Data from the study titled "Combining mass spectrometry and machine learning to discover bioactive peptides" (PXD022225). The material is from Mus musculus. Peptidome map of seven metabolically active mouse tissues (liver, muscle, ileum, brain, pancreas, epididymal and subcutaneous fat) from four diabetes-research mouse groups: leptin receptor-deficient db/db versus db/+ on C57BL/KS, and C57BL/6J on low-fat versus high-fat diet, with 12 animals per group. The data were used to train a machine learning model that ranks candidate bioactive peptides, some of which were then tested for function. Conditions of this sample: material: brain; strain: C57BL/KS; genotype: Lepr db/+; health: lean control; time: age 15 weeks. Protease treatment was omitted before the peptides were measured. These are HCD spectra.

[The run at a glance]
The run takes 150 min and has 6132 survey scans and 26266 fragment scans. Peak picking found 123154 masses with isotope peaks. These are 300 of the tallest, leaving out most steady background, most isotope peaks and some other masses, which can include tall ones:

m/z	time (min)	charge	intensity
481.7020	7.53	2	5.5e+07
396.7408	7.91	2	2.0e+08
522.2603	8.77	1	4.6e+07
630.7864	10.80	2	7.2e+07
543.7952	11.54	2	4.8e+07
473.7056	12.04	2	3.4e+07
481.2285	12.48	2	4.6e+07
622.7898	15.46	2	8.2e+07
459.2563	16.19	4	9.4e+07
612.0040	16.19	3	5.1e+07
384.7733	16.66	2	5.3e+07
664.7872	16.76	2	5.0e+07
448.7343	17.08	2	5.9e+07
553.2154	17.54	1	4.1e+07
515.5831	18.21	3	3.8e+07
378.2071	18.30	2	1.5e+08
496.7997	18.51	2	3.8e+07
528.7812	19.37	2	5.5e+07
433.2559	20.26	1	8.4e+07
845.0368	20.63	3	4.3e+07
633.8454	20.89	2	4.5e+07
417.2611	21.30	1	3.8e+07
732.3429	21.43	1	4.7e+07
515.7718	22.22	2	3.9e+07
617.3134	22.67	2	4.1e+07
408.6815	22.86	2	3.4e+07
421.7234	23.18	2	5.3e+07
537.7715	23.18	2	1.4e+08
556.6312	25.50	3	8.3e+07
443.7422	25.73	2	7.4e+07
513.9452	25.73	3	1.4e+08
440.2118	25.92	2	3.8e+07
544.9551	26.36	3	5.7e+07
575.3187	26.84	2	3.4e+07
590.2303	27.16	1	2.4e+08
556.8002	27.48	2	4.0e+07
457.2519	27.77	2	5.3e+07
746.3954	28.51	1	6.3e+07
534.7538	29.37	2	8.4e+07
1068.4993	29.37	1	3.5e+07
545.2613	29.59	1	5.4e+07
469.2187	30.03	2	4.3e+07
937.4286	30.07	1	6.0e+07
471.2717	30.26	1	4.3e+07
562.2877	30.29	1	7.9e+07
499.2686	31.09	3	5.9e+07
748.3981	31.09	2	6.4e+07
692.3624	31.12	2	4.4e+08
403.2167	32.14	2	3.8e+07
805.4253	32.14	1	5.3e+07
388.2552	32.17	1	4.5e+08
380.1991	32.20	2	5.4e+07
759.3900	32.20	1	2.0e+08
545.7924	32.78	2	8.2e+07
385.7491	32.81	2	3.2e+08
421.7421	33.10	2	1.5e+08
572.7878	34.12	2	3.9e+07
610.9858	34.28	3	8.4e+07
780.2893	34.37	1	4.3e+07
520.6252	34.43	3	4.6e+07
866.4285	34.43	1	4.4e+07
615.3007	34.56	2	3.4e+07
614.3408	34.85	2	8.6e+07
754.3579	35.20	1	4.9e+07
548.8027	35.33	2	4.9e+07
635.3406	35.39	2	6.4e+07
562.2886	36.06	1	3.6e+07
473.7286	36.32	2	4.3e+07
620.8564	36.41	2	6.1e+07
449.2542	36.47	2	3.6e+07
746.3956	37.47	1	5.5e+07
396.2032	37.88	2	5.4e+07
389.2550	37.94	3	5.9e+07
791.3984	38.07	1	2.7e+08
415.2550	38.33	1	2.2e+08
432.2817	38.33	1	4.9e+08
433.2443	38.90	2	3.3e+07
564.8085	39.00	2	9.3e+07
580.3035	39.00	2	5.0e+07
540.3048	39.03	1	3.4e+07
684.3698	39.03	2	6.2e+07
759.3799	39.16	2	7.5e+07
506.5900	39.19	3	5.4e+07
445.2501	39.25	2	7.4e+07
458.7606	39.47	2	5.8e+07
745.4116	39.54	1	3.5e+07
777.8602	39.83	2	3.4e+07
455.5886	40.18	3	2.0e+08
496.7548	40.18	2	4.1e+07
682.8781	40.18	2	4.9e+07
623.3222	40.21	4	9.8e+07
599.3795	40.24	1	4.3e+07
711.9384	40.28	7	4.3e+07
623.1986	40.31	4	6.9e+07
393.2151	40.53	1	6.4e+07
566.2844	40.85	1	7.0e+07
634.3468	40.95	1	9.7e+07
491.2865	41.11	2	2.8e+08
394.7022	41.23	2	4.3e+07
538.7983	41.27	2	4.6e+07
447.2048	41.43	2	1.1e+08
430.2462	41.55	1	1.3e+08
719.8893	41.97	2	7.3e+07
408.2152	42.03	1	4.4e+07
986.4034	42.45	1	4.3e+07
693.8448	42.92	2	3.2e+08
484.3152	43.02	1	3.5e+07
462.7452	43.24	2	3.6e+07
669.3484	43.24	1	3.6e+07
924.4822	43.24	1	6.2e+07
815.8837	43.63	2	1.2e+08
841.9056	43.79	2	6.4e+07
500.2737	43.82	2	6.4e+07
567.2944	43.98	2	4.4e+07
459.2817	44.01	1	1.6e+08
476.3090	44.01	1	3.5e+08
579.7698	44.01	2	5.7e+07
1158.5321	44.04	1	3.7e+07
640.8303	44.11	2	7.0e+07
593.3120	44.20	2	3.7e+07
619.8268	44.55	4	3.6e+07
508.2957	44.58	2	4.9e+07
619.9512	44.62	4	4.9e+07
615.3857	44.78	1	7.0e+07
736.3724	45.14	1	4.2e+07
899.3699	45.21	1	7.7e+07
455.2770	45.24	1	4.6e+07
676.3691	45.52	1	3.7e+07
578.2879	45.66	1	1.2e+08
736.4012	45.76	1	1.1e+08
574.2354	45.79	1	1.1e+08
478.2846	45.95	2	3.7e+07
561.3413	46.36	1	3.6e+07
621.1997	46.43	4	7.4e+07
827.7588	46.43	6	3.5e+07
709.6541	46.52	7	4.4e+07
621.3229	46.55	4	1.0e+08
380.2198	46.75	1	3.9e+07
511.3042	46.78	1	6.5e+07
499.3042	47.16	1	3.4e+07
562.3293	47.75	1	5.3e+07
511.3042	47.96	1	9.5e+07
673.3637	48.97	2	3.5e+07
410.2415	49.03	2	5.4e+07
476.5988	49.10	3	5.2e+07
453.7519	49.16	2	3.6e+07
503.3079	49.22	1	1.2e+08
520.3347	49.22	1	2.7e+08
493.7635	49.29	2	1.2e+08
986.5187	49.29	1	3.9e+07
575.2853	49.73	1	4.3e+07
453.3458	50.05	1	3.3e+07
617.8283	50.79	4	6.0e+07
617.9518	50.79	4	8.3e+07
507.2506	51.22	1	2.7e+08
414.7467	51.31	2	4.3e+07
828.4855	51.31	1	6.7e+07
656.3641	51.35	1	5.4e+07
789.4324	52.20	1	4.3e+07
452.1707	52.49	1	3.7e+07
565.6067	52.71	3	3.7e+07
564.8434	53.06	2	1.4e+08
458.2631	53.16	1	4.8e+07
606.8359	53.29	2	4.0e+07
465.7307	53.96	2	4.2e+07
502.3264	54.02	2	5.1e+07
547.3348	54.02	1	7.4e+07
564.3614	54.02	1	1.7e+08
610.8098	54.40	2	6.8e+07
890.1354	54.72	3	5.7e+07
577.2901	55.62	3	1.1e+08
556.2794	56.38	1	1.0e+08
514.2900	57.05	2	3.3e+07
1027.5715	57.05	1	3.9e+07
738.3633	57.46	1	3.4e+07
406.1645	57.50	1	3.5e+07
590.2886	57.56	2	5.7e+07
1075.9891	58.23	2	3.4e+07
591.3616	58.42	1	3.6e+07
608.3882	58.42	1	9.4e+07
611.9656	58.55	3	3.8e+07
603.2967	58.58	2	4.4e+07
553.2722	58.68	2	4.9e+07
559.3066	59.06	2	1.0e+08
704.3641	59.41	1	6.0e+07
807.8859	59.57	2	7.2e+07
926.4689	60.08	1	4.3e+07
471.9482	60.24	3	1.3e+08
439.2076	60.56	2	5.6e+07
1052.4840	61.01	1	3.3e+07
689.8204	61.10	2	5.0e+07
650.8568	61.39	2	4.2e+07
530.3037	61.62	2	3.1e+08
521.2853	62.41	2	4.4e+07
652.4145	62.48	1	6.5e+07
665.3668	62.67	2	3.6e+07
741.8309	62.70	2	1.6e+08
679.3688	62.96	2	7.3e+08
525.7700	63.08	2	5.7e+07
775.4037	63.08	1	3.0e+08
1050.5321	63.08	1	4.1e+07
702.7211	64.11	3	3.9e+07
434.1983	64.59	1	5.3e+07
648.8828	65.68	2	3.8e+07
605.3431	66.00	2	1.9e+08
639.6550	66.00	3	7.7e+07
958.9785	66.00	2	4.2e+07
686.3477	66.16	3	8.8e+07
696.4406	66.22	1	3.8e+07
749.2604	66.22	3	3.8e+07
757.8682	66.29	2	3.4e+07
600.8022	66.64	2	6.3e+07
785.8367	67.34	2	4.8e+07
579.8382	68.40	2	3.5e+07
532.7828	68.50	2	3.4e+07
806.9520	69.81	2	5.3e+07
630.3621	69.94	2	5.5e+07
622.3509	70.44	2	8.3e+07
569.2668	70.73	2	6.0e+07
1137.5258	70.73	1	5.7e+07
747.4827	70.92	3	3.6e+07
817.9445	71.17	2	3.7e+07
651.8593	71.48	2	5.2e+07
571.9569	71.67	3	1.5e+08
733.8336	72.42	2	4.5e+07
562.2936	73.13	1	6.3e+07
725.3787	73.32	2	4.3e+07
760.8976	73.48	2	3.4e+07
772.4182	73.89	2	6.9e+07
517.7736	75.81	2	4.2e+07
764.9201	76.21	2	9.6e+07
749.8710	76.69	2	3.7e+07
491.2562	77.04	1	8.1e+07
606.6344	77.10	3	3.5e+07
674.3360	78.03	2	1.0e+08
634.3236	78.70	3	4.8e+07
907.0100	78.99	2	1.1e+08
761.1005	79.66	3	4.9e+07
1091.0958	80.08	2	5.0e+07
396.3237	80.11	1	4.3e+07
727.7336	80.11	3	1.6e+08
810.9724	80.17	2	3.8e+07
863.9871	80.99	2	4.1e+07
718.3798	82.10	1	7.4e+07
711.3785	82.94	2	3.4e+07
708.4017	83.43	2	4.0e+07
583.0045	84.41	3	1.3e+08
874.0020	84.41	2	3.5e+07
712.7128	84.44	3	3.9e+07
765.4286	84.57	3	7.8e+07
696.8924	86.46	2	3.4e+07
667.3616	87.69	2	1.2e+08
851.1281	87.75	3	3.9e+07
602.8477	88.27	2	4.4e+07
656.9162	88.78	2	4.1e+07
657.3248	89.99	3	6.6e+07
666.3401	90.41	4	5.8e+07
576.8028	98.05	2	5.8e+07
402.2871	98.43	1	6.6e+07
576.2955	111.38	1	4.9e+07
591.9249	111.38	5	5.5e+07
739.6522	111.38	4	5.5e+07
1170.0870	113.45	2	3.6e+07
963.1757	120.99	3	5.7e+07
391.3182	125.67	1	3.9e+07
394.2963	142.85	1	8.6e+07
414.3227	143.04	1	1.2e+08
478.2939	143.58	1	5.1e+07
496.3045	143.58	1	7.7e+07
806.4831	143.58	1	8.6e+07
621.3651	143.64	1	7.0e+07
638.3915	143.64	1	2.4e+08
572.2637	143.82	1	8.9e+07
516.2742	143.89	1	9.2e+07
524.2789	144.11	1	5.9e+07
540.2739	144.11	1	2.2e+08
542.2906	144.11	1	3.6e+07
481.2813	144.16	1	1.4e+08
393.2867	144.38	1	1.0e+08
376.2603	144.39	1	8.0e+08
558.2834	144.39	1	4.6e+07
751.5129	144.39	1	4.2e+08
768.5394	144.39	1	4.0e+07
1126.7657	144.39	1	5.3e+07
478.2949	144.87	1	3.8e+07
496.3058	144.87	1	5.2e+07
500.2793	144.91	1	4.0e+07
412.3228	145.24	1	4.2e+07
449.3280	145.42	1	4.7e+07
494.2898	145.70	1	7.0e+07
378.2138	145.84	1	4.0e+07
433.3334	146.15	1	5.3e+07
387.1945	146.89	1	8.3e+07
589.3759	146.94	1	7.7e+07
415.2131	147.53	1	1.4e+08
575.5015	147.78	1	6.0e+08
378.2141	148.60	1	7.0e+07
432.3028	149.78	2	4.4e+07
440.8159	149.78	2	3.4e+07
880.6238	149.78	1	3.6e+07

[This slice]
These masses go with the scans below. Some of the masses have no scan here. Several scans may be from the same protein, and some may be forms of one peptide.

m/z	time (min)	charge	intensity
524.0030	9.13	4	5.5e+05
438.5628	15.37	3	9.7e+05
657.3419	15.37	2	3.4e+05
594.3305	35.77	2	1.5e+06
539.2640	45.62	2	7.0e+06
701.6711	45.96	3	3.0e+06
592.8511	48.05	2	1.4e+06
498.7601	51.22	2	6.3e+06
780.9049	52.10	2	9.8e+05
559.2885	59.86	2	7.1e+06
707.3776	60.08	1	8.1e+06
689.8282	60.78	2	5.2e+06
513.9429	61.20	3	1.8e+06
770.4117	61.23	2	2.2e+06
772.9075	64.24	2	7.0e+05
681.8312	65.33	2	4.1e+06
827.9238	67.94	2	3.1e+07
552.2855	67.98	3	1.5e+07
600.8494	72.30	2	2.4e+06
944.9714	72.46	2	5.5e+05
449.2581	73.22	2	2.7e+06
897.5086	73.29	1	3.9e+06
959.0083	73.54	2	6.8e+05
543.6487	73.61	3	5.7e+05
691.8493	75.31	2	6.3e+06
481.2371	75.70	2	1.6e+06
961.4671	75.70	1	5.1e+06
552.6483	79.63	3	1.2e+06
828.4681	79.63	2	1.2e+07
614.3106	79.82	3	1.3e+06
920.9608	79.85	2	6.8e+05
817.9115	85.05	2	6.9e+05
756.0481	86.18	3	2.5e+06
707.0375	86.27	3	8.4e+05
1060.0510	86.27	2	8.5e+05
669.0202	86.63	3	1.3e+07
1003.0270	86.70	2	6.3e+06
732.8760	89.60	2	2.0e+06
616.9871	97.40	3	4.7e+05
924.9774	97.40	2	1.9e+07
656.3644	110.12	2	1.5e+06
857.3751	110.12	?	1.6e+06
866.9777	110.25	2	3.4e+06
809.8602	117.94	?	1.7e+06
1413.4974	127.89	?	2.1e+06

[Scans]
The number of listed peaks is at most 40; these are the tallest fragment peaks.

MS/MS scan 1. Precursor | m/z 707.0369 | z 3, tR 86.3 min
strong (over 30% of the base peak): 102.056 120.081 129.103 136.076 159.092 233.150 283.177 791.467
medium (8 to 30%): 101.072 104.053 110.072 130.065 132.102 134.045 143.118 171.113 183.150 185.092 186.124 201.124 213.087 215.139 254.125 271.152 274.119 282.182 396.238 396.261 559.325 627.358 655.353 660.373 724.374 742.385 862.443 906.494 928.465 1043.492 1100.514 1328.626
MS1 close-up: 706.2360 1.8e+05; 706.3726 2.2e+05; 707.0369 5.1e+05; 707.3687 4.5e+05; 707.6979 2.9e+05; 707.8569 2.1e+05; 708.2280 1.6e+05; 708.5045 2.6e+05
Putative peptide: NRPSSISWDGLDPGKLYTL (confidence 0.99)
From: Phosphatidylethanolamine-binding protein 1 (Pebp1, P70296)
Fragment ions: 132.10 is y1, 233.15 is y2, 791.47 is y7, 396.24 is y7++, 906.49 is y8, 271.15 is b2, 655.35 is b6, 742.39 is b7, 928.47 is b8, 1043.49 is b9, 1100.51 is b10, 1328.63 is b12, 862.44 is b16++, 215.14 is y2-H2O, 254.13 is b2-NH3, 724.37 is b7-H2O, 627.36 is a6, 143.12 is internal GL-CO, 171.11 is internal GL, 185.09 is internal PS, 186.12 is internal GK, 201.12 is internal SI, 213.09 is internal DP, 274.12 is internal SW, 283.18 is internal PGK, 396.26 is internal PGKL, 559.33 is internal PGKLY, 660.37 is internal PGKLYT, 136.08 is Imm-Y, 159.09 is Imm-W

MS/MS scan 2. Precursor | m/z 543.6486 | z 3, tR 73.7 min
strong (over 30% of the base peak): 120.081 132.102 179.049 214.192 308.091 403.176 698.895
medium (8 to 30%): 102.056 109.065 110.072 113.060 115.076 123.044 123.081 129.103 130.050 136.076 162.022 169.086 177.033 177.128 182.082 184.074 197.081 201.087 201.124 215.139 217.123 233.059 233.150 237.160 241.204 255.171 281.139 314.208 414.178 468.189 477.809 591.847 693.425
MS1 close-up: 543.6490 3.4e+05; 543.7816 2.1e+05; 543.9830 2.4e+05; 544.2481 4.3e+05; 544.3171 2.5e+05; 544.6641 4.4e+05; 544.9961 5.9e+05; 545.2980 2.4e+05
Putative peptide: SAERAKLLLAEVDTL (confidence 0.60)
From: Glycerol-3-phosphate phosphatase (Pgp, Q8CHP8), if the peptide is right
Fragment ions: 132.10 is y1, 233.15 is y2, 591.85 is b11++, 698.90 is b13++, 215.14 is y2-H2O, 102.06 is Imm-E

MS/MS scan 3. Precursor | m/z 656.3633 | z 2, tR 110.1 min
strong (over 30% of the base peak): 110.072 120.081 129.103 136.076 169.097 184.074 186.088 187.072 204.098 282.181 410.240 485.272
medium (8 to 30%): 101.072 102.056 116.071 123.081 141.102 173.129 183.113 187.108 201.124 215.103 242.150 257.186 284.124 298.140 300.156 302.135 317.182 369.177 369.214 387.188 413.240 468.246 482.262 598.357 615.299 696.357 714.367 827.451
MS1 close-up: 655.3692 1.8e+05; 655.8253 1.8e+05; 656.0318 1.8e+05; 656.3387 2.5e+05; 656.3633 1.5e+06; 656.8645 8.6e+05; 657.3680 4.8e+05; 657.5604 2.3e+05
Putative peptide: VDSIADLLPALQG (confidence 0.99)
From: Glycerol-3-phosphate phosphatase (Pgp, Q8CHP8)
Fragment ions: 204.10 is y2, 317.18 is y3, 485.27 is y5, 598.36 is y6, 215.10 is b2, 302.14 is b3, 714.37 is b7, 827.45 is b8, 186.09 is y2-H2O, 187.07 is y2-NH3, 300.16 is y3-NH3, 284.12 is b3-H2O, 468.25 is b5-H2O, 696.36 is b7-H2O, 187.11 is a2, 282.18 is internal LPA, 387.19 is internal DSIA, 410.24 is internal PALQ, 413.24 is internal IADL, 101.07 is Imm-Q

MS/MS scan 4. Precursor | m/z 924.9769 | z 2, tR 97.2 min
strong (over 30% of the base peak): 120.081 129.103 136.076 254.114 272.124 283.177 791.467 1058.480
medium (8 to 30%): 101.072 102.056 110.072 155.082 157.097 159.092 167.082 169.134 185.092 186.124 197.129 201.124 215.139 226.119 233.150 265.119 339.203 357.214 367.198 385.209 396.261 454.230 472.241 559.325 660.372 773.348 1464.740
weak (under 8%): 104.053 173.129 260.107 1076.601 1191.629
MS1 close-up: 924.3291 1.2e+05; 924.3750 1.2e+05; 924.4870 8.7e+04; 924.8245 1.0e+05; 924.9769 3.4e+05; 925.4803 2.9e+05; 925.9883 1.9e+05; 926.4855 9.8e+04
Against scan 1, the neutral mass is about 270.15 Da lighter. The peaks in common include scan 1's y2 and y7. Moved by the same mass: that scan's b6 to 385.21 (b4 here), b7 to 472.24 (b5 here), b9 to 773.35 (b7 here), b12 to 1058.48 (b10 here).
Putative peptide: PSSISWDGLDPGKLYTL (confidence 0.99)
From: Phosphatidylethanolamine-binding protein 1 (Pebp1, P70296)
Fragment ions: 233.15 is y2, 791.47 is y7, 1076.60 is y10, 1191.63 is y11, 1464.74 is y13, 185.09 is b2, 272.12 is b3, 385.21 is b4, 472.24 is b5, 773.35 is b7, 1058.48 is b10, 215.14 is y2-H2O, 167.08 is b2-H2O, 254.11 is b3-H2O, 367.20 is b4-H2O, 454.23 is b5-H2O, 157.10 is a2, 357.21 is a4, 155.08 is internal PG, 173.13 is internal SI-CO, 186.12 is internal GK, 201.12 is internal SI, 265.12 is internal YT, 283.18 is internal PGK, 396.26 is internal PGKL, 559.33 is internal PGKLY, 660.37 is internal PGKLYT, 136.08 is Imm-Y, 159.09 is Imm-W

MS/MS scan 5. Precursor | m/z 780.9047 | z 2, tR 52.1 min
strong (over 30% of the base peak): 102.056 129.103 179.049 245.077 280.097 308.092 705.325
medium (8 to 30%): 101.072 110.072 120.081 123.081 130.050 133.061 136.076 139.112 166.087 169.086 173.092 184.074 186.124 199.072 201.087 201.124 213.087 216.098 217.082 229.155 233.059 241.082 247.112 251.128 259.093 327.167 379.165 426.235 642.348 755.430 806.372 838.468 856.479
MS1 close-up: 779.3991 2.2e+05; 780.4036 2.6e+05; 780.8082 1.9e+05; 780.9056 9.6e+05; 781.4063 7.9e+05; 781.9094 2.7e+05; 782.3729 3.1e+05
Putative peptide: DELGKVLTPTQVM[Oxidation]N (confidence 0.99)
From: Phosphatidylethanolamine-binding protein 1 (Pebp1, P70296)
Fragment ions: 133.06 is y1, 280.10 is y2, 379.17 is y3, 705.33 is y6, 806.37 is y7, 245.08 is b2, 642.35 is b6, 755.43 is b7, 856.48 is b8, 216.10 is y2-CH4SO, 838.47 is b8-H2O, 217.08 is a2, 327.17 is internal PTQ, 426.24 is internal PTQV, 101.07 is Imm-Q, 102.06 is Imm-E

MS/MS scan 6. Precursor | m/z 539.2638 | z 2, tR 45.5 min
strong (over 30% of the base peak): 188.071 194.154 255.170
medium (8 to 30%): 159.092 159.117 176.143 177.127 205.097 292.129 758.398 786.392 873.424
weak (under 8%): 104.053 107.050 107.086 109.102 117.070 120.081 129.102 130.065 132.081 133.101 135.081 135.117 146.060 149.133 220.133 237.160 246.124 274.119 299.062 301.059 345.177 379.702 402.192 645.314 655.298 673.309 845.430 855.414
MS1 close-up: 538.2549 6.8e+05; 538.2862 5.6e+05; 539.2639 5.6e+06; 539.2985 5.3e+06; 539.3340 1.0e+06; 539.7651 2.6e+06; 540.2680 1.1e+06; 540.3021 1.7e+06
Putative peptide: MNRPSSISW (confidence 0.99)
From: Phosphatidylethanolamine-binding protein 1 (Pebp1, P70296)
Fragment ions: 205.10 is y1, 292.13 is y2, 402.19 is b3, 673.31 is b6, 786.39 is b7, 873.42 is b8, 274.12 is y2-H2O, 655.30 is b6-H2O, 855.41 is b8-H2O, 645.31 is a6, 758.40 is a7, 845.43 is a8, 104.05 is Imm-M, 159.09 is Imm-W

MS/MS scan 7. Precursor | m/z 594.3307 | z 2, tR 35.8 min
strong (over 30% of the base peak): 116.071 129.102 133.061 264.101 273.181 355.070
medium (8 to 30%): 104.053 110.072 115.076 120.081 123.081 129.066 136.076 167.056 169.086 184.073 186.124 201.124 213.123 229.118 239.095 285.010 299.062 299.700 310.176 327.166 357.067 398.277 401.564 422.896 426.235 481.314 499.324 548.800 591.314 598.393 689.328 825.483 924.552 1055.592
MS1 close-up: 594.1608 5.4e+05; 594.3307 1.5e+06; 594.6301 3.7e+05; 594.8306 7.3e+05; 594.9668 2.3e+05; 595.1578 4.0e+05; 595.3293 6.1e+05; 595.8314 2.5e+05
Putative peptide: GKVLTPTQVMN (confidence 0.99)
From: Phosphatidylethanolamine-binding protein 1 (Pebp1, P70296)
Fragment ions: 133.06 is y1, 264.10 is y2, 689.33 is y6, 186.12 is b2, 398.28 is b4, 499.32 is b5, 825.48 is b8, 924.55 is b9, 1055.59 is b10, 481.31 is b5-H2O, 327.17 is internal PTQ, 426.24 is internal PTQV, 104.05 is Imm-M

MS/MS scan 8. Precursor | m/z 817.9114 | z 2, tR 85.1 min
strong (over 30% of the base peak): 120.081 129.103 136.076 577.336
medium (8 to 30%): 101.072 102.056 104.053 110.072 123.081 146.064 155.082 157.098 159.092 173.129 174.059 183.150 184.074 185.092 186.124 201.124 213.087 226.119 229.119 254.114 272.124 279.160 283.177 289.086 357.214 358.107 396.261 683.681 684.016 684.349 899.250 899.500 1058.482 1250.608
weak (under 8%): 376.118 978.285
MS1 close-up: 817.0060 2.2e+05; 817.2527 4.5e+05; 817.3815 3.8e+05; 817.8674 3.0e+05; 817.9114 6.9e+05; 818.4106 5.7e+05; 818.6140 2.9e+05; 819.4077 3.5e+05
Against scan 4, the neutral mass is about 214.13 Da lighter. Shared peaks include scan 4's b2, b3 and b10. Moved by the same mass: scan 4's y7 to 577.34 (y5 here), y13 to 1250.61 (y11 here).
Putative peptide: PSSISWDGLDPGKLY (confidence 0.90)
From: Phosphatidylethanolamine-binding protein 1 (Pebp1, P70296)
Fragment ions: 577.34 is y5, 1250.61 is y11, 185.09 is b2, 272.12 is b3, 1058.48 is b10, 254.11 is b3-H2O, 157.10 is a2, 283.18 is internal PGK, 396.26 is internal PGKL, 136.08 is Imm-Y, 159.09 is Imm-W

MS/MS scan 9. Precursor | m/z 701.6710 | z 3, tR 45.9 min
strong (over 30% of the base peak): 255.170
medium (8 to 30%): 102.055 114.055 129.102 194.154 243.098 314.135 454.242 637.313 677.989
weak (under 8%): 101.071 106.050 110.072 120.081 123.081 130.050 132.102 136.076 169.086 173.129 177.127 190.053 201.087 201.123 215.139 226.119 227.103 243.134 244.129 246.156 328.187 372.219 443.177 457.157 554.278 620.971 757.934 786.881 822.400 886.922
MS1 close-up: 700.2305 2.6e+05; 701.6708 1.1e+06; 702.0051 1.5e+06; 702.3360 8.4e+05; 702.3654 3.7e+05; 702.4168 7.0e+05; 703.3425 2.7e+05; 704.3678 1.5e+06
Putative peptide: [Acetyl]-AEAEAGGDEARCVRLSAERA (confidence 0.90)
From: Glycerol-3-phosphate phosphatase (Pgp, Q8CHP8)
Fragment ions: 246.16 is y2, 620.97 is y18+++, 114.06 is b1, 243.10 is b2, 314.14 is b3, 443.18 is b4, 786.88 is y15-NH3++, 822.40 is y16-NH3++, 886.92 is y17-NH3++, 102.06 is Imm-E

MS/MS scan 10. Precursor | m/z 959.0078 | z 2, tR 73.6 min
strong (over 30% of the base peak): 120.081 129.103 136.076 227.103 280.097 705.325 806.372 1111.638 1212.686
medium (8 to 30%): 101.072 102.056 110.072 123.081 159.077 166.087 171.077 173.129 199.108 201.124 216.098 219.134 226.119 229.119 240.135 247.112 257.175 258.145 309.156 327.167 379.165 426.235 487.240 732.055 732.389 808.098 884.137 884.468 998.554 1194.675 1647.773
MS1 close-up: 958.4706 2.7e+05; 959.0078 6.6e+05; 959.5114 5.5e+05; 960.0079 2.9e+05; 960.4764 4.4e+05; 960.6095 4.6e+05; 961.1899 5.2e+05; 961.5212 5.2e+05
Against scan 5, the neutral mass is about 356.21 Da heavier. Recurring here: that scan's y2, y3, y6 and y7. Moved by the same mass: scan 5's b6 to 998.55 (b10 here), b7 to 1111.64 (b11 here), b8 to 1212.69 (b12 here).
Putative peptide: GVTVDELGKVLTPTQVM[Oxidation]N (confidence 0.90)
From: Phosphatidylethanolamine-binding protein 1 (Pebp1, P70296)
Fragment ions: 280.10 is y2, 379.17 is y3, 705.33 is y6, 806.37 is y7, 258.15 is b3, 998.55 is b10, 1111.64 is b11, 1212.69 is b12, 216.10 is y2-CH4SO, 240.14 is b3-H2O, 1194.68 is b12-H2O, 884.47 is b17-NH3++, 129.10 is a2, 173.13 is internal VT-CO, 199.11 is internal TP, 201.12 is internal VT, 247.11 is internal VM[Oxidation], 309.16 is internal PTQ-H2O, 327.17 is internal PTQ, 426.24 is internal PTQV, 101.07 is Imm-Q, 102.06 is Imm-E

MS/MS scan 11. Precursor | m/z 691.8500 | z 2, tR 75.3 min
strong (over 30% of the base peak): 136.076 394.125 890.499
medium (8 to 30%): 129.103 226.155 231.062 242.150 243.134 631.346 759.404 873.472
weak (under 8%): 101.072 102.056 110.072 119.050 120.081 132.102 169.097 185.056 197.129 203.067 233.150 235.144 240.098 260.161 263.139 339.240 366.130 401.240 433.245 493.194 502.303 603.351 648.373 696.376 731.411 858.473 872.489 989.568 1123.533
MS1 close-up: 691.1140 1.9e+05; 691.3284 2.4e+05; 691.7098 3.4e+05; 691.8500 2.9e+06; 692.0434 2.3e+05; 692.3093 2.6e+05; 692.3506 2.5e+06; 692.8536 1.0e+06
Putative peptide: DDYVPKLYEQL (confidence 0.99)
From: Phosphatidylethanolamine-binding protein 1 (Pebp1, P70296)
Fragment ions: 132.10 is y1, 260.16 is y2, 890.50 is y7, 989.57 is y8, 231.06 is b2, 394.13 is b3, 493.19 is b4, 1123.53 is b9, 242.15 is y2-H2O, 243.13 is y2-NH3, 872.49 is y7-H2O, 873.47 is y7-NH3, 203.07 is a2, 366.13 is a3, 197.13 is internal VP, 226.16 is internal PK, 235.14 is internal YV-CO, 263.14 is internal YV, 339.24 is internal PKL, 502.30 is internal PKLY, 631.35 is internal PKLYE, 759.40 is internal PKLYEQ, 101.07 is Imm-Q, 102.06 is Imm-E, 136.08 is Imm-Y

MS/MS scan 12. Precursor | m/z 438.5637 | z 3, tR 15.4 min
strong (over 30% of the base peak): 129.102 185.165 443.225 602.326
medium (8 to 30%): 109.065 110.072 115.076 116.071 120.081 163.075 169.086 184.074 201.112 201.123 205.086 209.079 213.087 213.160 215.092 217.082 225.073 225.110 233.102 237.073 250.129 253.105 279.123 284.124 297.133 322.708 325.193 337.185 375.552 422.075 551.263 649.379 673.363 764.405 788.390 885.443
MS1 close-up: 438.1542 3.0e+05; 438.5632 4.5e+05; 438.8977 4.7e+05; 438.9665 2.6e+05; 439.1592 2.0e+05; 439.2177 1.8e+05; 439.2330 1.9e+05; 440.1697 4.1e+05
Putative peptide: VLTDPDAPSRKD (confidence 0.90)
From: Phosphatidylethanolamine-binding protein 1 (Pebp1, P70296)
Fragment ions: 602.33 is y5, 673.36 is y6, 337.19 is y6++, 788.39 is y7, 885.44 is y8, 443.23 is y8++, 551.26 is y10++, 213.16 is b2, 201.11 is y3-NH3++, 185.17 is a2, 284.12 is internal PDA

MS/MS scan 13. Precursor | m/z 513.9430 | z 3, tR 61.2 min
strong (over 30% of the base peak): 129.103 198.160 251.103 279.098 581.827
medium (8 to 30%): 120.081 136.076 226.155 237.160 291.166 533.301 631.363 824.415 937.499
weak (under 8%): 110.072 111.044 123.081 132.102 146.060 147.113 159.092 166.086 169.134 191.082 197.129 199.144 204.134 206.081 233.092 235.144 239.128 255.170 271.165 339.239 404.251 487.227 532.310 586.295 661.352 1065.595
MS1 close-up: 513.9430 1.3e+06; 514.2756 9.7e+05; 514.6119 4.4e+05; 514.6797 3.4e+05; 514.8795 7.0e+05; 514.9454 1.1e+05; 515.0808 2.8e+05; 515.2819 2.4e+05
Putative peptide: DYVPKLYEQLSGK (confidence 0.99)
From: Phosphatidylethanolamine-binding protein 1 (Pebp1, P70296)
Fragment ions: 147.11 is y1, 204.13 is y2, 291.17 is y3, 404.25 is y4, 532.31 is y5, 661.35 is y6, 824.42 is y7, 937.50 is y8, 1065.60 is y9, 533.30 is y9++, 581.83 is y10++, 631.36 is y11++, 279.10 is b2, 129.10 is y1-H2O, 251.10 is a2, 169.13 is internal VP-CO, 197.13 is internal VP, 198.16 is internal PK-CO, 226.16 is internal PK, 339.24 is internal PKL, 136.08 is Imm-Y

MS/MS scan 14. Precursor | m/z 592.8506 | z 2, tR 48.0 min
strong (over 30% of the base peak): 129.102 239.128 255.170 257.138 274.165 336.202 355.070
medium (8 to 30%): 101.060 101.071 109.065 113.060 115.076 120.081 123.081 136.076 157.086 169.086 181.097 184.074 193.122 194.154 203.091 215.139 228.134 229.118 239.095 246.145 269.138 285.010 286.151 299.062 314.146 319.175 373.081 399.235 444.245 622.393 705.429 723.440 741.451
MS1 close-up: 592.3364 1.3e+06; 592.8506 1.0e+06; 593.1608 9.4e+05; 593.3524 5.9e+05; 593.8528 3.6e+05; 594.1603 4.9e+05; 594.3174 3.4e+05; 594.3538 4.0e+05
Putative peptide: ELGKVLTPTQV (confidence 0.60)
From: Phosphatidylethanolamine-binding protein 1 (Pebp1, P70296), if the peptide is right
Fragment ions: 246.15 is y2, 444.25 is y4, 741.45 is b7, 228.13 is y2-H2O, 229.12 is y2-NH3, 622.39 is b6-H2O, 723.44 is b7-H2O, 215.14 is a2, 101.07 is Imm-Q

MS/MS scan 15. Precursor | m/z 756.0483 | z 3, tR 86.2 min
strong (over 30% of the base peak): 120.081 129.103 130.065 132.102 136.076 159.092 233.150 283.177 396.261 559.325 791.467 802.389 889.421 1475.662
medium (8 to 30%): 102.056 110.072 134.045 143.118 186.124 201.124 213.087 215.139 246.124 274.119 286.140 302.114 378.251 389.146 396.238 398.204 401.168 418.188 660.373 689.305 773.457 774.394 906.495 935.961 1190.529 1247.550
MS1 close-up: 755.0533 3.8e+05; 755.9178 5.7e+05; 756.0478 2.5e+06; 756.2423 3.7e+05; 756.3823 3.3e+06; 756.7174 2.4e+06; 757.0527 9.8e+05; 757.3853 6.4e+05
Compared with scan 1, this peptide measures about 147.03 Da heavier. Shared peaks include that scan's y1, y2, y7, y7++ and y8. Shifted by that mass: scan 1's b2 to 418.19 (b3 here), b6 to 802.39 (b7 here), b7 to 889.42 (b8 here), b9 to 1190.53 (b10 here), b10 to 1247.55 (b11 here).
Putative peptide: M[Oxidation]NRPSSISWDGLDPGKLYTL (confidence 0.99)
From: Phosphatidylethanolamine-binding protein 1 (Pebp1, P70296)
Fragment ions: 132.10 is y1, 233.15 is y2, 791.47 is y7, 396.24 is y7++, 906.50 is y8, 418.19 is b3, 689.31 is b6, 802.39 is b7, 889.42 is b8, 1190.53 is b10, 1247.55 is b11, 1475.66 is b13, 935.96 is b17++, 215.14 is y2-H2O, 773.46 is y7-H2O, 774.39 is a7, 186.12 is internal GK, 201.12 is internal SI, 213.09 is internal DP, 246.12 is internal SW-CO, 274.12 is internal SW, 283.18 is internal PGK, 286.14 is internal DGL, 302.11 is internal WD, 389.15 is internal SWD, 396.26 is internal PGKL, 398.20 is internal DPGK, 401.17 is internal DGLD, 559.33 is internal PGKLY, 660.37 is internal PGKLYT, 136.08 is Imm-Y, 159.09 is Imm-W

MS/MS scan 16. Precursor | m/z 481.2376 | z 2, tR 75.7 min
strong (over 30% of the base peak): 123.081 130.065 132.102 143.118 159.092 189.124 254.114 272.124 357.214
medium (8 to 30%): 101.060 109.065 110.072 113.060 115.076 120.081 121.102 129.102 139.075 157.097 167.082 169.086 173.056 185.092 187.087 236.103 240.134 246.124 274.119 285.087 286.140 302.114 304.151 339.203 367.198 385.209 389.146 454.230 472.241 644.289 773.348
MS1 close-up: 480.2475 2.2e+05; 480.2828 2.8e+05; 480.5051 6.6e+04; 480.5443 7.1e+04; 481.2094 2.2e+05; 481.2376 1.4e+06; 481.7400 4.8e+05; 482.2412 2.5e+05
Against scan 4, the neutral mass is about 887.48 Da lighter. Recurring here: scan 4's b2, b3, b4, b5 and b7. Moved by the same mass: scan 4's y10 to 189.12 (y2 here), y11 to 304.15 (y3 here).
Putative peptide: PSSISWDGL (confidence 0.99)
From: Phosphatidylethanolamine-binding protein 1 (Pebp1, P70296)
Fragment ions: 132.10 is y1, 189.12 is y2, 304.15 is y3, 185.09 is b2, 272.12 is b3, 385.21 is b4, 472.24 is b5, 773.35 is b7, 286.14 is y3-H2O, 167.08 is b2-H2O, 254.11 is b3-H2O, 367.20 is b4-H2O, 454.23 is b5-H2O, 157.10 is a2, 357.21 is a4, 173.06 is internal DG, 246.12 is internal SW-CO, 274.12 is internal SW, 302.11 is internal WD, 389.15 is internal SWD, 159.09 is Imm-W

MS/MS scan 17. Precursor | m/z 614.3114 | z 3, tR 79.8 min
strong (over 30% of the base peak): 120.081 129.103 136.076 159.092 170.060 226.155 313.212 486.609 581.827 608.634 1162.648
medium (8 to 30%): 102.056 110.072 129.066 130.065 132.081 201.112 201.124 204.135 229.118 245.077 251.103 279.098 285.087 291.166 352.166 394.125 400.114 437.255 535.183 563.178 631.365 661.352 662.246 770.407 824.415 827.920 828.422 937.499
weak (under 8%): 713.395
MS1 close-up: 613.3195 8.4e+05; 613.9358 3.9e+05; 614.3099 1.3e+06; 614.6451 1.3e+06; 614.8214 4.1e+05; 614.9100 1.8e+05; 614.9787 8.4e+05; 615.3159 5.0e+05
Relative to scan 13, this peptide measures about 301.11 Da heavier. Recurring here: scan 13's y2, y3, y6, y7, y8, y10++ and y11++.
Putative peptide: WDDYVPKLYEQLSGK (confidence 0.99)
From: Phosphatidylethanolamine-binding protein 1 (Pebp1, P70296)
Fragment ions: 204.14 is y2, 291.17 is y3, 661.35 is y6, 824.42 is y7, 937.50 is y8, 1162.65 is y10, 581.83 is y10++, 631.37 is y11++, 770.41 is y13++, 827.92 is y14++, 129.10 is y1-H2O, 608.63 is prec-NH3+++, 201.12 is internal LS, 226.16 is internal PK, 251.10 is internal DY-CO, 279.10 is internal DY, 394.13 is internal DDY, 102.06 is Imm-E, 136.08 is Imm-Y, 159.09 is Imm-W, 828.42 is y14++ iso1

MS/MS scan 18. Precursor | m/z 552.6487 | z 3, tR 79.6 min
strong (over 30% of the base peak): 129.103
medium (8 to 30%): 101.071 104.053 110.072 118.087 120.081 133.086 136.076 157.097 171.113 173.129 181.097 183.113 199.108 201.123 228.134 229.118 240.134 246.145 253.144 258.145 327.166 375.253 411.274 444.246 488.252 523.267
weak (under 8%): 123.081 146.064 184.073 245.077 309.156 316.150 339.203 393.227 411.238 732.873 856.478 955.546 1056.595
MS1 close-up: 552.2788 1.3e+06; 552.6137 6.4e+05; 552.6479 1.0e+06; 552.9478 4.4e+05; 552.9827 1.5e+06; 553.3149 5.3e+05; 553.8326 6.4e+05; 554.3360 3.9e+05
Compared with scan 10, this peptide measures about 261.08 Da lighter. Recurring here: scan 10's b3. Moved by the same mass: scan 10's y3 to 118.09 (y1 here), y6 to 444.25 (y4 here).
Putative peptide: GVTVDELGKVLTPTQV (confidence 0.90)
From: Phosphatidylethanolamine-binding protein 1 (Pebp1, P70296)
Fragment ions: 118.09 is y1, 246.15 is y2, 444.25 is y4, 157.10 is b2, 258.15 is b3, 228.13 is y2-H2O, 229.12 is y2-NH3, 240.13 is b3-H2O, 339.20 is b4-H2O, 129.10 is a2, 171.11 is internal LG, 173.13 is internal VT-CO, 181.10 is internal TP-H2O, 183.11 is internal VT-H2O, 199.11 is internal TP, 201.12 is internal VT, 245.08 is internal DE, 309.16 is internal PTQ-H2O, 316.15 is internal TVD, 327.17 is internal PTQ, 101.07 is Imm-Q

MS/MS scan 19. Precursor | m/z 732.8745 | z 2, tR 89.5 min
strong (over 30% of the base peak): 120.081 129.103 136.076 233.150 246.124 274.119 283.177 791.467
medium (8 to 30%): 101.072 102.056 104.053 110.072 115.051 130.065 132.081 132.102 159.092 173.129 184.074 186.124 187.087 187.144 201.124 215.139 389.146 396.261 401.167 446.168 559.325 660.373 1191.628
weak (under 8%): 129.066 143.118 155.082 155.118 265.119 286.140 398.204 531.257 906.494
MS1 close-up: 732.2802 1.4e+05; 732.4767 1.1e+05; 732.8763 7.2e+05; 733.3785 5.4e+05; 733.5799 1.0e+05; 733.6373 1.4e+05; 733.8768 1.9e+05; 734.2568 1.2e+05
Against scan 4, the neutral mass is about 384.20 Da lighter. The peaks in common include scan 4's y2, y7 and y11. Shifted by that mass: scan 4's b7 to 389.15 (b3 here).
Putative peptide: SWDGLDPGKLYTL (confidence 0.99)
From: Phosphatidylethanolamine-binding protein 1 (Pebp1, P70296) (or a close relative)
Fragment ions: 132.10 is y1, 233.15 is y2, 791.47 is y7, 906.49 is y8, 1191.63 is y11, 274.12 is b2, 389.15 is b3, 446.17 is b4, 215.14 is y2-H2O, 246.12 is a2, 283.18 is internal PGK, 286.14 is internal DGL, 396.26 is internal PGKL, 398.20 is internal DPGK, 401.17 is internal DGLD, 559.33 is internal PGKLY, 660.37 is internal PGKLYT, 136.08 is Imm-Y, 159.09 is Imm-W

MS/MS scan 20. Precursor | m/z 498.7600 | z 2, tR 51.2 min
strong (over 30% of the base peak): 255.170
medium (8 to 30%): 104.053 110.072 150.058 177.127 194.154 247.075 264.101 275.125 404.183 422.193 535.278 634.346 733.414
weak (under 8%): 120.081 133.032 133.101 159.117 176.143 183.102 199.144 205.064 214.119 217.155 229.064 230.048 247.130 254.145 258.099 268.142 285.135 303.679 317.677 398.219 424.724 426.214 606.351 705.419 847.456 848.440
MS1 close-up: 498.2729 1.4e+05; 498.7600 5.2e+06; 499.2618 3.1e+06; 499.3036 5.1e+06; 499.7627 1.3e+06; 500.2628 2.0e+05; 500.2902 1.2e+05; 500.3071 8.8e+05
Putative peptide: HHFLVVNM (confidence 0.99)
From: Phosphatidylethanolamine-binding protein 1 (Pebp1, P70296) (or a close relative)
Fragment ions: 150.06 is y1, 264.10 is y2, 275.13 is b2, 422.19 is b3, 535.28 is b4, 268.14 is b4++, 634.35 is b5, 317.68 is b5++, 733.41 is b6, 847.46 is b7, 247.08 is y2-NH3, 404.18 is b3-H2O, 247.13 is a2, 606.35 is a5, 705.42 is a6, 199.14 is internal VV, 214.12 is internal VN, 285.14 is internal HF, 398.22 is internal HFL, 104.05 is Imm-M, 110.07 is Imm-H, 120.08 is Imm-F

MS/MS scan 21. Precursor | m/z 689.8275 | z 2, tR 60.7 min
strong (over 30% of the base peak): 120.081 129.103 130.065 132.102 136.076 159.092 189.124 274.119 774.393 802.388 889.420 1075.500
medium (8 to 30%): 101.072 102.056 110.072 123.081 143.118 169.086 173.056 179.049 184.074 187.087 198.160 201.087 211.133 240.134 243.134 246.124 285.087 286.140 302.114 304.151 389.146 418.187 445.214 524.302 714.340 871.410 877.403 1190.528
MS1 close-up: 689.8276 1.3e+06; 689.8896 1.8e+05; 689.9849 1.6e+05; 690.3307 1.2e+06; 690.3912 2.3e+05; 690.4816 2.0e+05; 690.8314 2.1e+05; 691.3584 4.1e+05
Against scan 15, the neutral mass is about 887.48 Da lighter. Recurring here: scan 15's b3, b7, b8, b10 and y1.
Putative peptide: M[Oxidation]NRPSSISWDGL (confidence 0.99)
From: Phosphatidylethanolamine-binding protein 1 (Pebp1, P70296)
Fragment ions: 132.10 is y1, 189.12 is y2, 304.15 is y3, 418.19 is b3, 802.39 is b7, 889.42 is b8, 445.21 is b8++, 1075.50 is b9, 1190.53 is b10, 286.14 is y3-H2O, 871.41 is b8-H2O, 774.39 is a7, 173.06 is internal DG, 246.12 is internal SW-CO, 274.12 is internal SW, 302.11 is internal WD, 389.15 is internal SWD, 159.09 is Imm-W

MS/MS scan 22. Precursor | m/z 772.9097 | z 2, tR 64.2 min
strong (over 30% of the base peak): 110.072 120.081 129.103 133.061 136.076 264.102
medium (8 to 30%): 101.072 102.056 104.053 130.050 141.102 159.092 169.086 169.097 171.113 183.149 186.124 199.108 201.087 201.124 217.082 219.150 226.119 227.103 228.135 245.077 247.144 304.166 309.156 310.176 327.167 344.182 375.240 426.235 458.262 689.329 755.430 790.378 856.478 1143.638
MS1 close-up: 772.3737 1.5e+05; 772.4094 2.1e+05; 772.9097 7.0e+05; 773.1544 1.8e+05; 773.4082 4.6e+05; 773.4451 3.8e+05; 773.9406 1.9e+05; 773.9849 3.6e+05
Against scan 5, the neutral mass is about 15.99 Da lighter. Recurring here: scan 5's b2, b7, b8 and y1. Shifted by that mass: scan 5's y2 to 264.10, y6 to 689.33, y7 to 790.38.
Putative peptide: DELGKVLTPTQVMN (confidence 0.90)
From: Phosphatidylethanolamine-binding protein 1 (Pebp1, P70296)
Fragment ions: 133.06 is y1, 264.10 is y2, 689.33 is y6, 790.38 is y7, 245.08 is b2, 755.43 is b7, 856.48 is b8, 217.08 is a2, 309.16 is internal PTQ-H2O, 327.17 is internal PTQ, 426.24 is internal PTQV, 101.07 is Imm-Q, 102.06 is Imm-E, 104.05 is Imm-M

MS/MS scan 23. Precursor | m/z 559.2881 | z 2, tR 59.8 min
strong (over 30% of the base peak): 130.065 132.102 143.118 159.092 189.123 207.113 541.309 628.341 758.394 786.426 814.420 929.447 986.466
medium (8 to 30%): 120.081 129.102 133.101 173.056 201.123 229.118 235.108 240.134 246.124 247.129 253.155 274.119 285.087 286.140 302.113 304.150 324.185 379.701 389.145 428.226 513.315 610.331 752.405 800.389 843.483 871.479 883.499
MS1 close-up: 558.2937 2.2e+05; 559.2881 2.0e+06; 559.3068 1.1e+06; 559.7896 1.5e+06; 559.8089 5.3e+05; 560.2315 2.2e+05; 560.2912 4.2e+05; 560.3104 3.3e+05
Against scan 16, this peptide measures about 156.10 Da heavier. The peaks in common include that scan's y1, y2 and y3. Shifted by that mass: that scan's b3 to 428.23 (b4 here), b4 to 541.31 (b5 here), b5 to 628.34 (b6 here), b7 to 929.45 (b8 here).
Putative peptide: RPSSISWDGL (confidence 0.99)
From: Phosphatidylethanolamine-binding protein 1 (Pebp1, P70296)
Fragment ions: 132.10 is y1, 189.12 is y2, 304.15 is y3, 428.23 is b4, 541.31 is b5, 628.34 is b6, 814.42 is b7, 929.45 is b8, 986.47 is b9, 286.14 is y3-H2O, 610.33 is b6-H2O, 513.32 is a5, 786.43 is a7, 173.06 is internal DG, 201.12 is internal SI, 246.12 is internal SW-CO, 274.12 is internal SW, 302.11 is internal WD, 389.15 is internal SWD, 159.09 is Imm-W

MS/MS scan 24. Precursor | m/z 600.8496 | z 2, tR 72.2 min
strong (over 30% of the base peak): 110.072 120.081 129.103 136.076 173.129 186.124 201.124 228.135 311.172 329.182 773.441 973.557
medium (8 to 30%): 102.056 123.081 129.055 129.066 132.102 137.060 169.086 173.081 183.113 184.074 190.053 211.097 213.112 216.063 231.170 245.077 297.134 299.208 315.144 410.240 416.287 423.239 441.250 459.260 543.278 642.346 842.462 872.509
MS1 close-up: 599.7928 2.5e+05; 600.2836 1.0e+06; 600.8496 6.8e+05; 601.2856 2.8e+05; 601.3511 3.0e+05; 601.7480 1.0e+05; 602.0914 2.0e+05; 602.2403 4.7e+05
Putative peptide: AGVTVDELGKVL (confidence 0.99)
From: Phosphatidylethanolamine-binding protein 1 (Pebp1, P70296)
Fragment ions: 132.10 is y1, 231.17 is y2, 416.29 is y4, 773.44 is y7, 872.51 is y8, 973.56 is y9, 129.07 is b2, 228.14 is b3, 329.18 is b4, 543.28 is b6, 311.17 is b4-H2O, 410.24 is b5-H2O, 299.21 is internal LGK, 102.06 is Imm-E

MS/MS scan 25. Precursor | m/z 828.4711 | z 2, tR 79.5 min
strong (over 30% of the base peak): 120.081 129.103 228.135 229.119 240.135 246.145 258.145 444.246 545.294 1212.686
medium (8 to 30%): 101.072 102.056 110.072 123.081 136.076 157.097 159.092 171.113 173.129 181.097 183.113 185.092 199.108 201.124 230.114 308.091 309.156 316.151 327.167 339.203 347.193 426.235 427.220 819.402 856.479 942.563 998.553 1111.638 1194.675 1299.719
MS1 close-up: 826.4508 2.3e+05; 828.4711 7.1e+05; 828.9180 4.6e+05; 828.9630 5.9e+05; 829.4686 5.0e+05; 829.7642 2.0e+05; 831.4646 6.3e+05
The same neutral mass as scan 18, in a different charge state and at about the same time. Recurring here: scan 18's b2, b3, y2 and y4.
Putative peptide: GVTVDELGKVLTPTQV (confidence 0.99)
From: Phosphatidylethanolamine-binding protein 1 (Pebp1, P70296)
Fragment ions: 246.15 is y2, 347.19 is y3, 444.25 is y4, 545.29 is y5, 942.56 is y9, 1299.72 is y12, 157.10 is b2, 258.15 is b3, 998.55 is b10, 1111.64 is b11, 1212.69 is b12, 228.14 is y2-H2O, 229.12 is y2-NH3, 426.24 is y4-H2O, 427.22 is y4-NH3, 240.14 is b3-H2O, 339.20 is b4-H2O, 1194.68 is b12-H2O, 129.10 is a2, 171.11 is internal LG, 173.13 is internal VT-CO, 181.10 is internal TP-H2O, 183.11 is internal VT-H2O, 199.11 is internal TP, 201.12 is internal VT, 230.11 is internal TQ, 309.16 is internal PTQ-H2O, 316.15 is internal TVD, 327.17 is internal PTQ, 101.07 is Imm-Q, 102.06 is Imm-E

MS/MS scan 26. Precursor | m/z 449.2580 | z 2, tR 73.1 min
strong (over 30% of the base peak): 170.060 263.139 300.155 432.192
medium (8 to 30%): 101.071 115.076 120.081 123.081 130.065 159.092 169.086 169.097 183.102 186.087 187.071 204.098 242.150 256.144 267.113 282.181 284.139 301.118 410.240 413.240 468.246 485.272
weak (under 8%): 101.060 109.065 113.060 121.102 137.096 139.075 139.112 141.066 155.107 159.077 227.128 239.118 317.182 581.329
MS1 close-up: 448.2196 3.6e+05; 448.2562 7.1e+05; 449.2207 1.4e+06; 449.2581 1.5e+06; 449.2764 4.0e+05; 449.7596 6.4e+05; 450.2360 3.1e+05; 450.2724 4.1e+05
Against scan 3, this peptide measures about 414.21 Da lighter. The peaks in common include that scan's y2, y3 and y5. Moved by the same mass: scan 3's b7 to 300.16 (b3 here), b8 to 413.24 (b4 here).
Putative peptide: ADLLPALQG (confidence 0.99)
From: Glycerol-3-phosphate phosphatase (Pgp, Q8CHP8)
Fragment ions: 204.10 is y2, 317.18 is y3, 485.27 is y5, 187.07 is b2, 300.16 is b3, 413.24 is b4, 581.33 is b6, 186.09 is y2-H2O, 468.25 is y5-NH3, 159.08 is a2, 282.18 is internal LPA, 410.24 is internal PALQ, 101.07 is Imm-Q

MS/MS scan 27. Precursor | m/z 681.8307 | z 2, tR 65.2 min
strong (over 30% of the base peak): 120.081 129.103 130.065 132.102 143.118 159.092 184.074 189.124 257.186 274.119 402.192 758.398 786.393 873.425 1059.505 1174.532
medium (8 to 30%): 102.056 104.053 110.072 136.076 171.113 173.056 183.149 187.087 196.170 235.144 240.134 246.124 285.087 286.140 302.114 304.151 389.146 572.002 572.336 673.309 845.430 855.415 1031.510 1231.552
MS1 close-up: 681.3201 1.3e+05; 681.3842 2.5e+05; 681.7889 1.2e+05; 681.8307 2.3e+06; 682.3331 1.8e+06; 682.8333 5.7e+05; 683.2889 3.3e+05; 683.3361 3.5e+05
Relative to scan 21, the neutral mass is about 15.99 Da lighter. Shared peaks include that scan's y1, y2 and y3. Shifted by that mass: scan 21's b3 to 402.19, b7 to 786.39, b8 to 873.43, b9 to 1059.51, b10 to 1174.53.
Putative peptide: MNRPSSISWDGL (confidence 0.99)
From: Phosphatidylethanolamine-binding protein 1 (Pebp1, P70296)
Fragment ions: 132.10 is y1, 189.12 is y2, 304.15 is y3, 402.19 is b3, 673.31 is b6, 786.39 is b7, 873.43 is b8, 1059.51 is b9, 1174.53 is b10, 1231.55 is b11, 171.11 is y2-H2O, 286.14 is y3-H2O, 855.42 is b8-H2O, 758.40 is a7, 845.43 is a8, 1031.51 is a9, 173.06 is internal DG, 246.12 is internal SW-CO, 274.12 is internal SW, 302.11 is internal WD, 389.15 is internal SWD, 104.05 is Imm-M, 159.09 is Imm-W

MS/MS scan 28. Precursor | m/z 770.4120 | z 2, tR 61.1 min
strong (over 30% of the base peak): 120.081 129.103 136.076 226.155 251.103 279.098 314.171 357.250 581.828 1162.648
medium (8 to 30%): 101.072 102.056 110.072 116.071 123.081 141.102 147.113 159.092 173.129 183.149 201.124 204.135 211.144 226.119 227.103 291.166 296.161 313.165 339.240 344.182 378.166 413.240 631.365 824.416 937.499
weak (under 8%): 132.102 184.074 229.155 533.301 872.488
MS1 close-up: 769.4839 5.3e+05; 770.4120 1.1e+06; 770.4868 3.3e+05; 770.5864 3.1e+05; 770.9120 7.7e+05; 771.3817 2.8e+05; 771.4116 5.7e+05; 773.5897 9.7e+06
Same neutral mass as scan 13, at another charge and at about the same time. Recurring here: scan 13's y1, y2, y3, y7, y8, y9++, y10++ and y11++.
Putative peptide: DYVPKLYEQLSGK (confidence 0.99)
From: Phosphatidylethanolamine-binding protein 1 (Pebp1, P70296)
Fragment ions: 147.11 is y1, 204.14 is y2, 291.17 is y3, 824.42 is y7, 937.50 is y8, 533.30 is y9++, 1162.65 is y10, 581.83 is y10++, 631.37 is y11++, 279.10 is b2, 378.17 is b3, 129.10 is y1-H2O, 251.10 is a2, 173.13 is internal LS-CO, 201.12 is internal LS, 226.16 is internal PK, 339.24 is internal PKL, 101.07 is Imm-Q, 102.06 is Imm-E, 136.08 is Imm-Y

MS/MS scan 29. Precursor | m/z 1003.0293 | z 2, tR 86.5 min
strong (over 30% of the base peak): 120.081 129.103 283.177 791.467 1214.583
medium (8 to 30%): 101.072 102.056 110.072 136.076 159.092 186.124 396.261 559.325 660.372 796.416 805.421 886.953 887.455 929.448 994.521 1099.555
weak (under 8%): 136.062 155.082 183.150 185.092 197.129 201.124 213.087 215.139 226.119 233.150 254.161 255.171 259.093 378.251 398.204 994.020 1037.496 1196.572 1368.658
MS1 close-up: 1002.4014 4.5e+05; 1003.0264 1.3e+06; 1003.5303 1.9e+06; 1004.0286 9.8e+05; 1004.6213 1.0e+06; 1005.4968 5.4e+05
Compared with scan 1, this peptide measures about 114.04 Da lighter. Shared peaks include scan 1's y2 and y7. Moved by the same mass, divided by the ion's charge: scan 1's b9 to 929.45 (b8 here), b12 to 1214.58 (b11 here), b16++ to 805.42 (b15++ here).
Putative peptide: RPSSISWDGLDPGKLYTL (confidence 0.90)
From: Phosphatidylethanolamine-binding protein 1 (Pebp1, P70296)
Fragment ions: 233.15 is y2, 791.47 is y7, 254.16 is b2, 929.45 is b8, 1099.56 is b10, 1214.58 is b11, 1368.66 is b13, 805.42 is b15++, 886.95 is b16++, 215.14 is y2-H2O, 796.42 is b7-H2O, 1196.57 is b11-H2O, 994.02 is prec-H2O++, 155.08 is internal PG, 185.09 is internal PS, 186.12 is internal GK, 201.12 is internal SI, 213.09 is internal DP, 283.18 is internal PGK, 396.26 is internal PGKL, 398.20 is internal DPGK, 559.33 is internal PGKLY, 660.37 is internal PGKLYT, 136.08 is Imm-Y, 159.09 is Imm-W, 887.46 is b16++ iso1, 994.52 is prec-H2O++ iso1

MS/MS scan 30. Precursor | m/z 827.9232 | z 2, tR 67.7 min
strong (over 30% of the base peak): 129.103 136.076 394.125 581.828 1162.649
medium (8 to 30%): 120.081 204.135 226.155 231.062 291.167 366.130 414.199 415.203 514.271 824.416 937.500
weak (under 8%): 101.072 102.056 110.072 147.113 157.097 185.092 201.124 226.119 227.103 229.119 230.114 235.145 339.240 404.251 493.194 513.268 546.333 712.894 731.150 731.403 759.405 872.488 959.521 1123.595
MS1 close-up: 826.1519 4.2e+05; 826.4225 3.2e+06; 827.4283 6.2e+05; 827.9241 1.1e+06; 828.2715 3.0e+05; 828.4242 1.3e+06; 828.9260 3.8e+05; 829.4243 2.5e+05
Compared with scan 28, this peptide measures about 115.02 Da heavier. Shared peaks include scan 28's y1, y2, y3, y7, y8, y10 and y10++. Shifted by that mass: that scan's b2 to 394.13 (b3 here), b3 to 493.19 (b4 here).
Putative peptide: DDYVPKLYEQLSGK (confidence 0.99)
From: Phosphatidylethanolamine-binding protein 1 (Pebp1, P70296)
Fragment ions: 147.11 is y1, 204.14 is y2, 291.17 is y3, 404.25 is y4, 824.42 is y7, 937.50 is y8, 1162.65 is y10, 581.83 is y10++, 712.89 is y12++, 231.06 is b2, 394.13 is b3, 493.19 is b4, 129.10 is y1-H2O, 366.13 is a3, 201.12 is internal LS, 226.16 is internal PK, 339.24 is internal PKL, 759.41 is internal PKLYEQ, 101.07 is Imm-Q, 102.06 is Imm-E, 136.08 is Imm-Y

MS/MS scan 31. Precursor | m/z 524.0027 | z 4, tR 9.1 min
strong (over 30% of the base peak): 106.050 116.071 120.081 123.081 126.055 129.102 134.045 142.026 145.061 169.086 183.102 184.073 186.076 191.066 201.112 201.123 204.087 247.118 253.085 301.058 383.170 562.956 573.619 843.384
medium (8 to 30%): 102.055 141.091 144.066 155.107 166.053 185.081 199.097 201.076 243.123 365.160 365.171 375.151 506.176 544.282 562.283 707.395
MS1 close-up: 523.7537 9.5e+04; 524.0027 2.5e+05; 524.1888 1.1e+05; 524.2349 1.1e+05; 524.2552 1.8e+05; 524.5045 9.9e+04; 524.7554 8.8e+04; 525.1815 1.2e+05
Putative peptide: no peptide assigned

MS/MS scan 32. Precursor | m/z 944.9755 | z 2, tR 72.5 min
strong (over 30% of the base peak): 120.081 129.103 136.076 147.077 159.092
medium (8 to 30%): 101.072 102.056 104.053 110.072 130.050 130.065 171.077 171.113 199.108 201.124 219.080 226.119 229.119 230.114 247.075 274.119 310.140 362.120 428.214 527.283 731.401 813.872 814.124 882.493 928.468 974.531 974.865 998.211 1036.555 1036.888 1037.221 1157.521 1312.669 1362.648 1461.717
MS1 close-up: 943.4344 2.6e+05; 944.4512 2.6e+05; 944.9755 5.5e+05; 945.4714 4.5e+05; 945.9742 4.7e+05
Putative peptide: TPTQVMNRPSSISWDGL (confidence 0.90)
From: Phosphatidylethanolamine-binding protein 1 (Pebp1, P70296)
Fragment ions: 1362.65 is y12, 1461.72 is y13, 199.11 is b2, 428.21 is b4, 527.28 is b5, 928.47 is b8, 1312.67 is b12, 171.11 is a2, 101.07 is Imm-Q, 104.05 is Imm-M, 159.09 is Imm-W

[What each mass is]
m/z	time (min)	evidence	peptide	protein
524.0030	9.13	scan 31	no label	-
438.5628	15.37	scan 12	VLTDPDAPSRKD	Pebp1
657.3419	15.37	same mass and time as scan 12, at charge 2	VLTDPDAPSRKD	Pebp1
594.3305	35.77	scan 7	GKVLTPTQVMN	Pebp1
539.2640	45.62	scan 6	MNRPSSISW	Pebp1
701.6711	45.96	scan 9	[Acetyl]-AEAEAGGDEARCVRLSAERA	Pgp
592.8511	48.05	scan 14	ELGKVLTPTQV (uncertain)	Pebp1, if the peptide is right
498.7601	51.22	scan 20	HHFLVVNM	Pebp1 (or a close relative)
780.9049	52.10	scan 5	DELGKVLTPTQVM[Oxidation]N	Pebp1
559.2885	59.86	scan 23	RPSSISWDGL	Pebp1
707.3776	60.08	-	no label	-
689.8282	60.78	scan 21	M[Oxidation]NRPSSISWDGL	Pebp1
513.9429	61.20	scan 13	DYVPKLYEQLSGK	Pebp1
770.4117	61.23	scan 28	DYVPKLYEQLSGK	Pebp1
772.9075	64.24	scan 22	DELGKVLTPTQVMN	Pebp1
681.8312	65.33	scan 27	MNRPSSISWDGL	Pebp1
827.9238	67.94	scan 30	DDYVPKLYEQLSGK	Pebp1
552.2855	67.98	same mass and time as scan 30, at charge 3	DDYVPKLYEQLSGK	Pebp1
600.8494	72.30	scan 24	AGVTVDELGKVL	Pebp1
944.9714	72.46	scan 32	TPTQVMNRPSSISWDGL	Pebp1
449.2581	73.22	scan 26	ADLLPALQG	Pgp
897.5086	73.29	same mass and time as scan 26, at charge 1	ADLLPALQG	Pgp
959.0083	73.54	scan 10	GVTVDELGKVLTPTQVM[Oxidation]N	Pebp1
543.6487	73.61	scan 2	SAERAKLLLAEVDTL (uncertain)	Pgp, if the peptide is right
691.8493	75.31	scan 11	DDYVPKLYEQL	Pebp1
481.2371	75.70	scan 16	PSSISWDGL	Pebp1
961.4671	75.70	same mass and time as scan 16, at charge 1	PSSISWDGL	Pebp1
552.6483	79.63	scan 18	GVTVDELGKVLTPTQV	Pebp1
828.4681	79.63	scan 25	GVTVDELGKVLTPTQV	Pebp1
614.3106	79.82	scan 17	WDDYVPKLYEQLSGK	Pebp1
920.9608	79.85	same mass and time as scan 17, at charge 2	WDDYVPKLYEQLSGK	Pebp1
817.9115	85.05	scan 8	PSSISWDGLDPGKLY	Pebp1
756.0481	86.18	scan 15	M[Oxidation]NRPSSISWDGLDPGKLYTL	Pebp1
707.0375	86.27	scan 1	NRPSSISWDGLDPGKLYTL	Pebp1
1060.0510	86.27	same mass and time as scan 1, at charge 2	NRPSSISWDGLDPGKLYTL	Pebp1
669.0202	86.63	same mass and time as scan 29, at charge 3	RPSSISWDGLDPGKLYTL	Pebp1
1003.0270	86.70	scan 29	RPSSISWDGLDPGKLYTL	Pebp1
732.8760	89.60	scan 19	SWDGLDPGKLYTL	Pebp1 (or a close relative)
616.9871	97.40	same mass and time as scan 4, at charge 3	PSSISWDGLDPGKLYTL	Pebp1
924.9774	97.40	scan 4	PSSISWDGLDPGKLYTL	Pebp1
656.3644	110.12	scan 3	VDSIADLLPALQG	Pgp
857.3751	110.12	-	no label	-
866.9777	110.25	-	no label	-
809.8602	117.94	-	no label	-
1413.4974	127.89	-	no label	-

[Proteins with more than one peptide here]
- Scans 1, 4, 5, 6, 7, 8, 10, 11, 12, 13, 15, 16, 17, 18, 19, 20, 21, 22, 23, 24, 25, 27, 28, 29, 30 and 32: 22 peptides of Phosphatidylethanolamine-binding protein 1 (Pebp1, P70296). These scans cover residues 30-78, 85-92 and 173-187 of its 187 residues. 2 of the peptides could also come from a close relative. Scan 14 may belong here too.
- Scans 3, 9 and 26: 3 peptides of Glycerol-3-phosphate phosphatase (Pgp, Q8CHP8). These scans cover residues 2-21 and 309-321 of its 321 residues. Scan 2 may belong here too.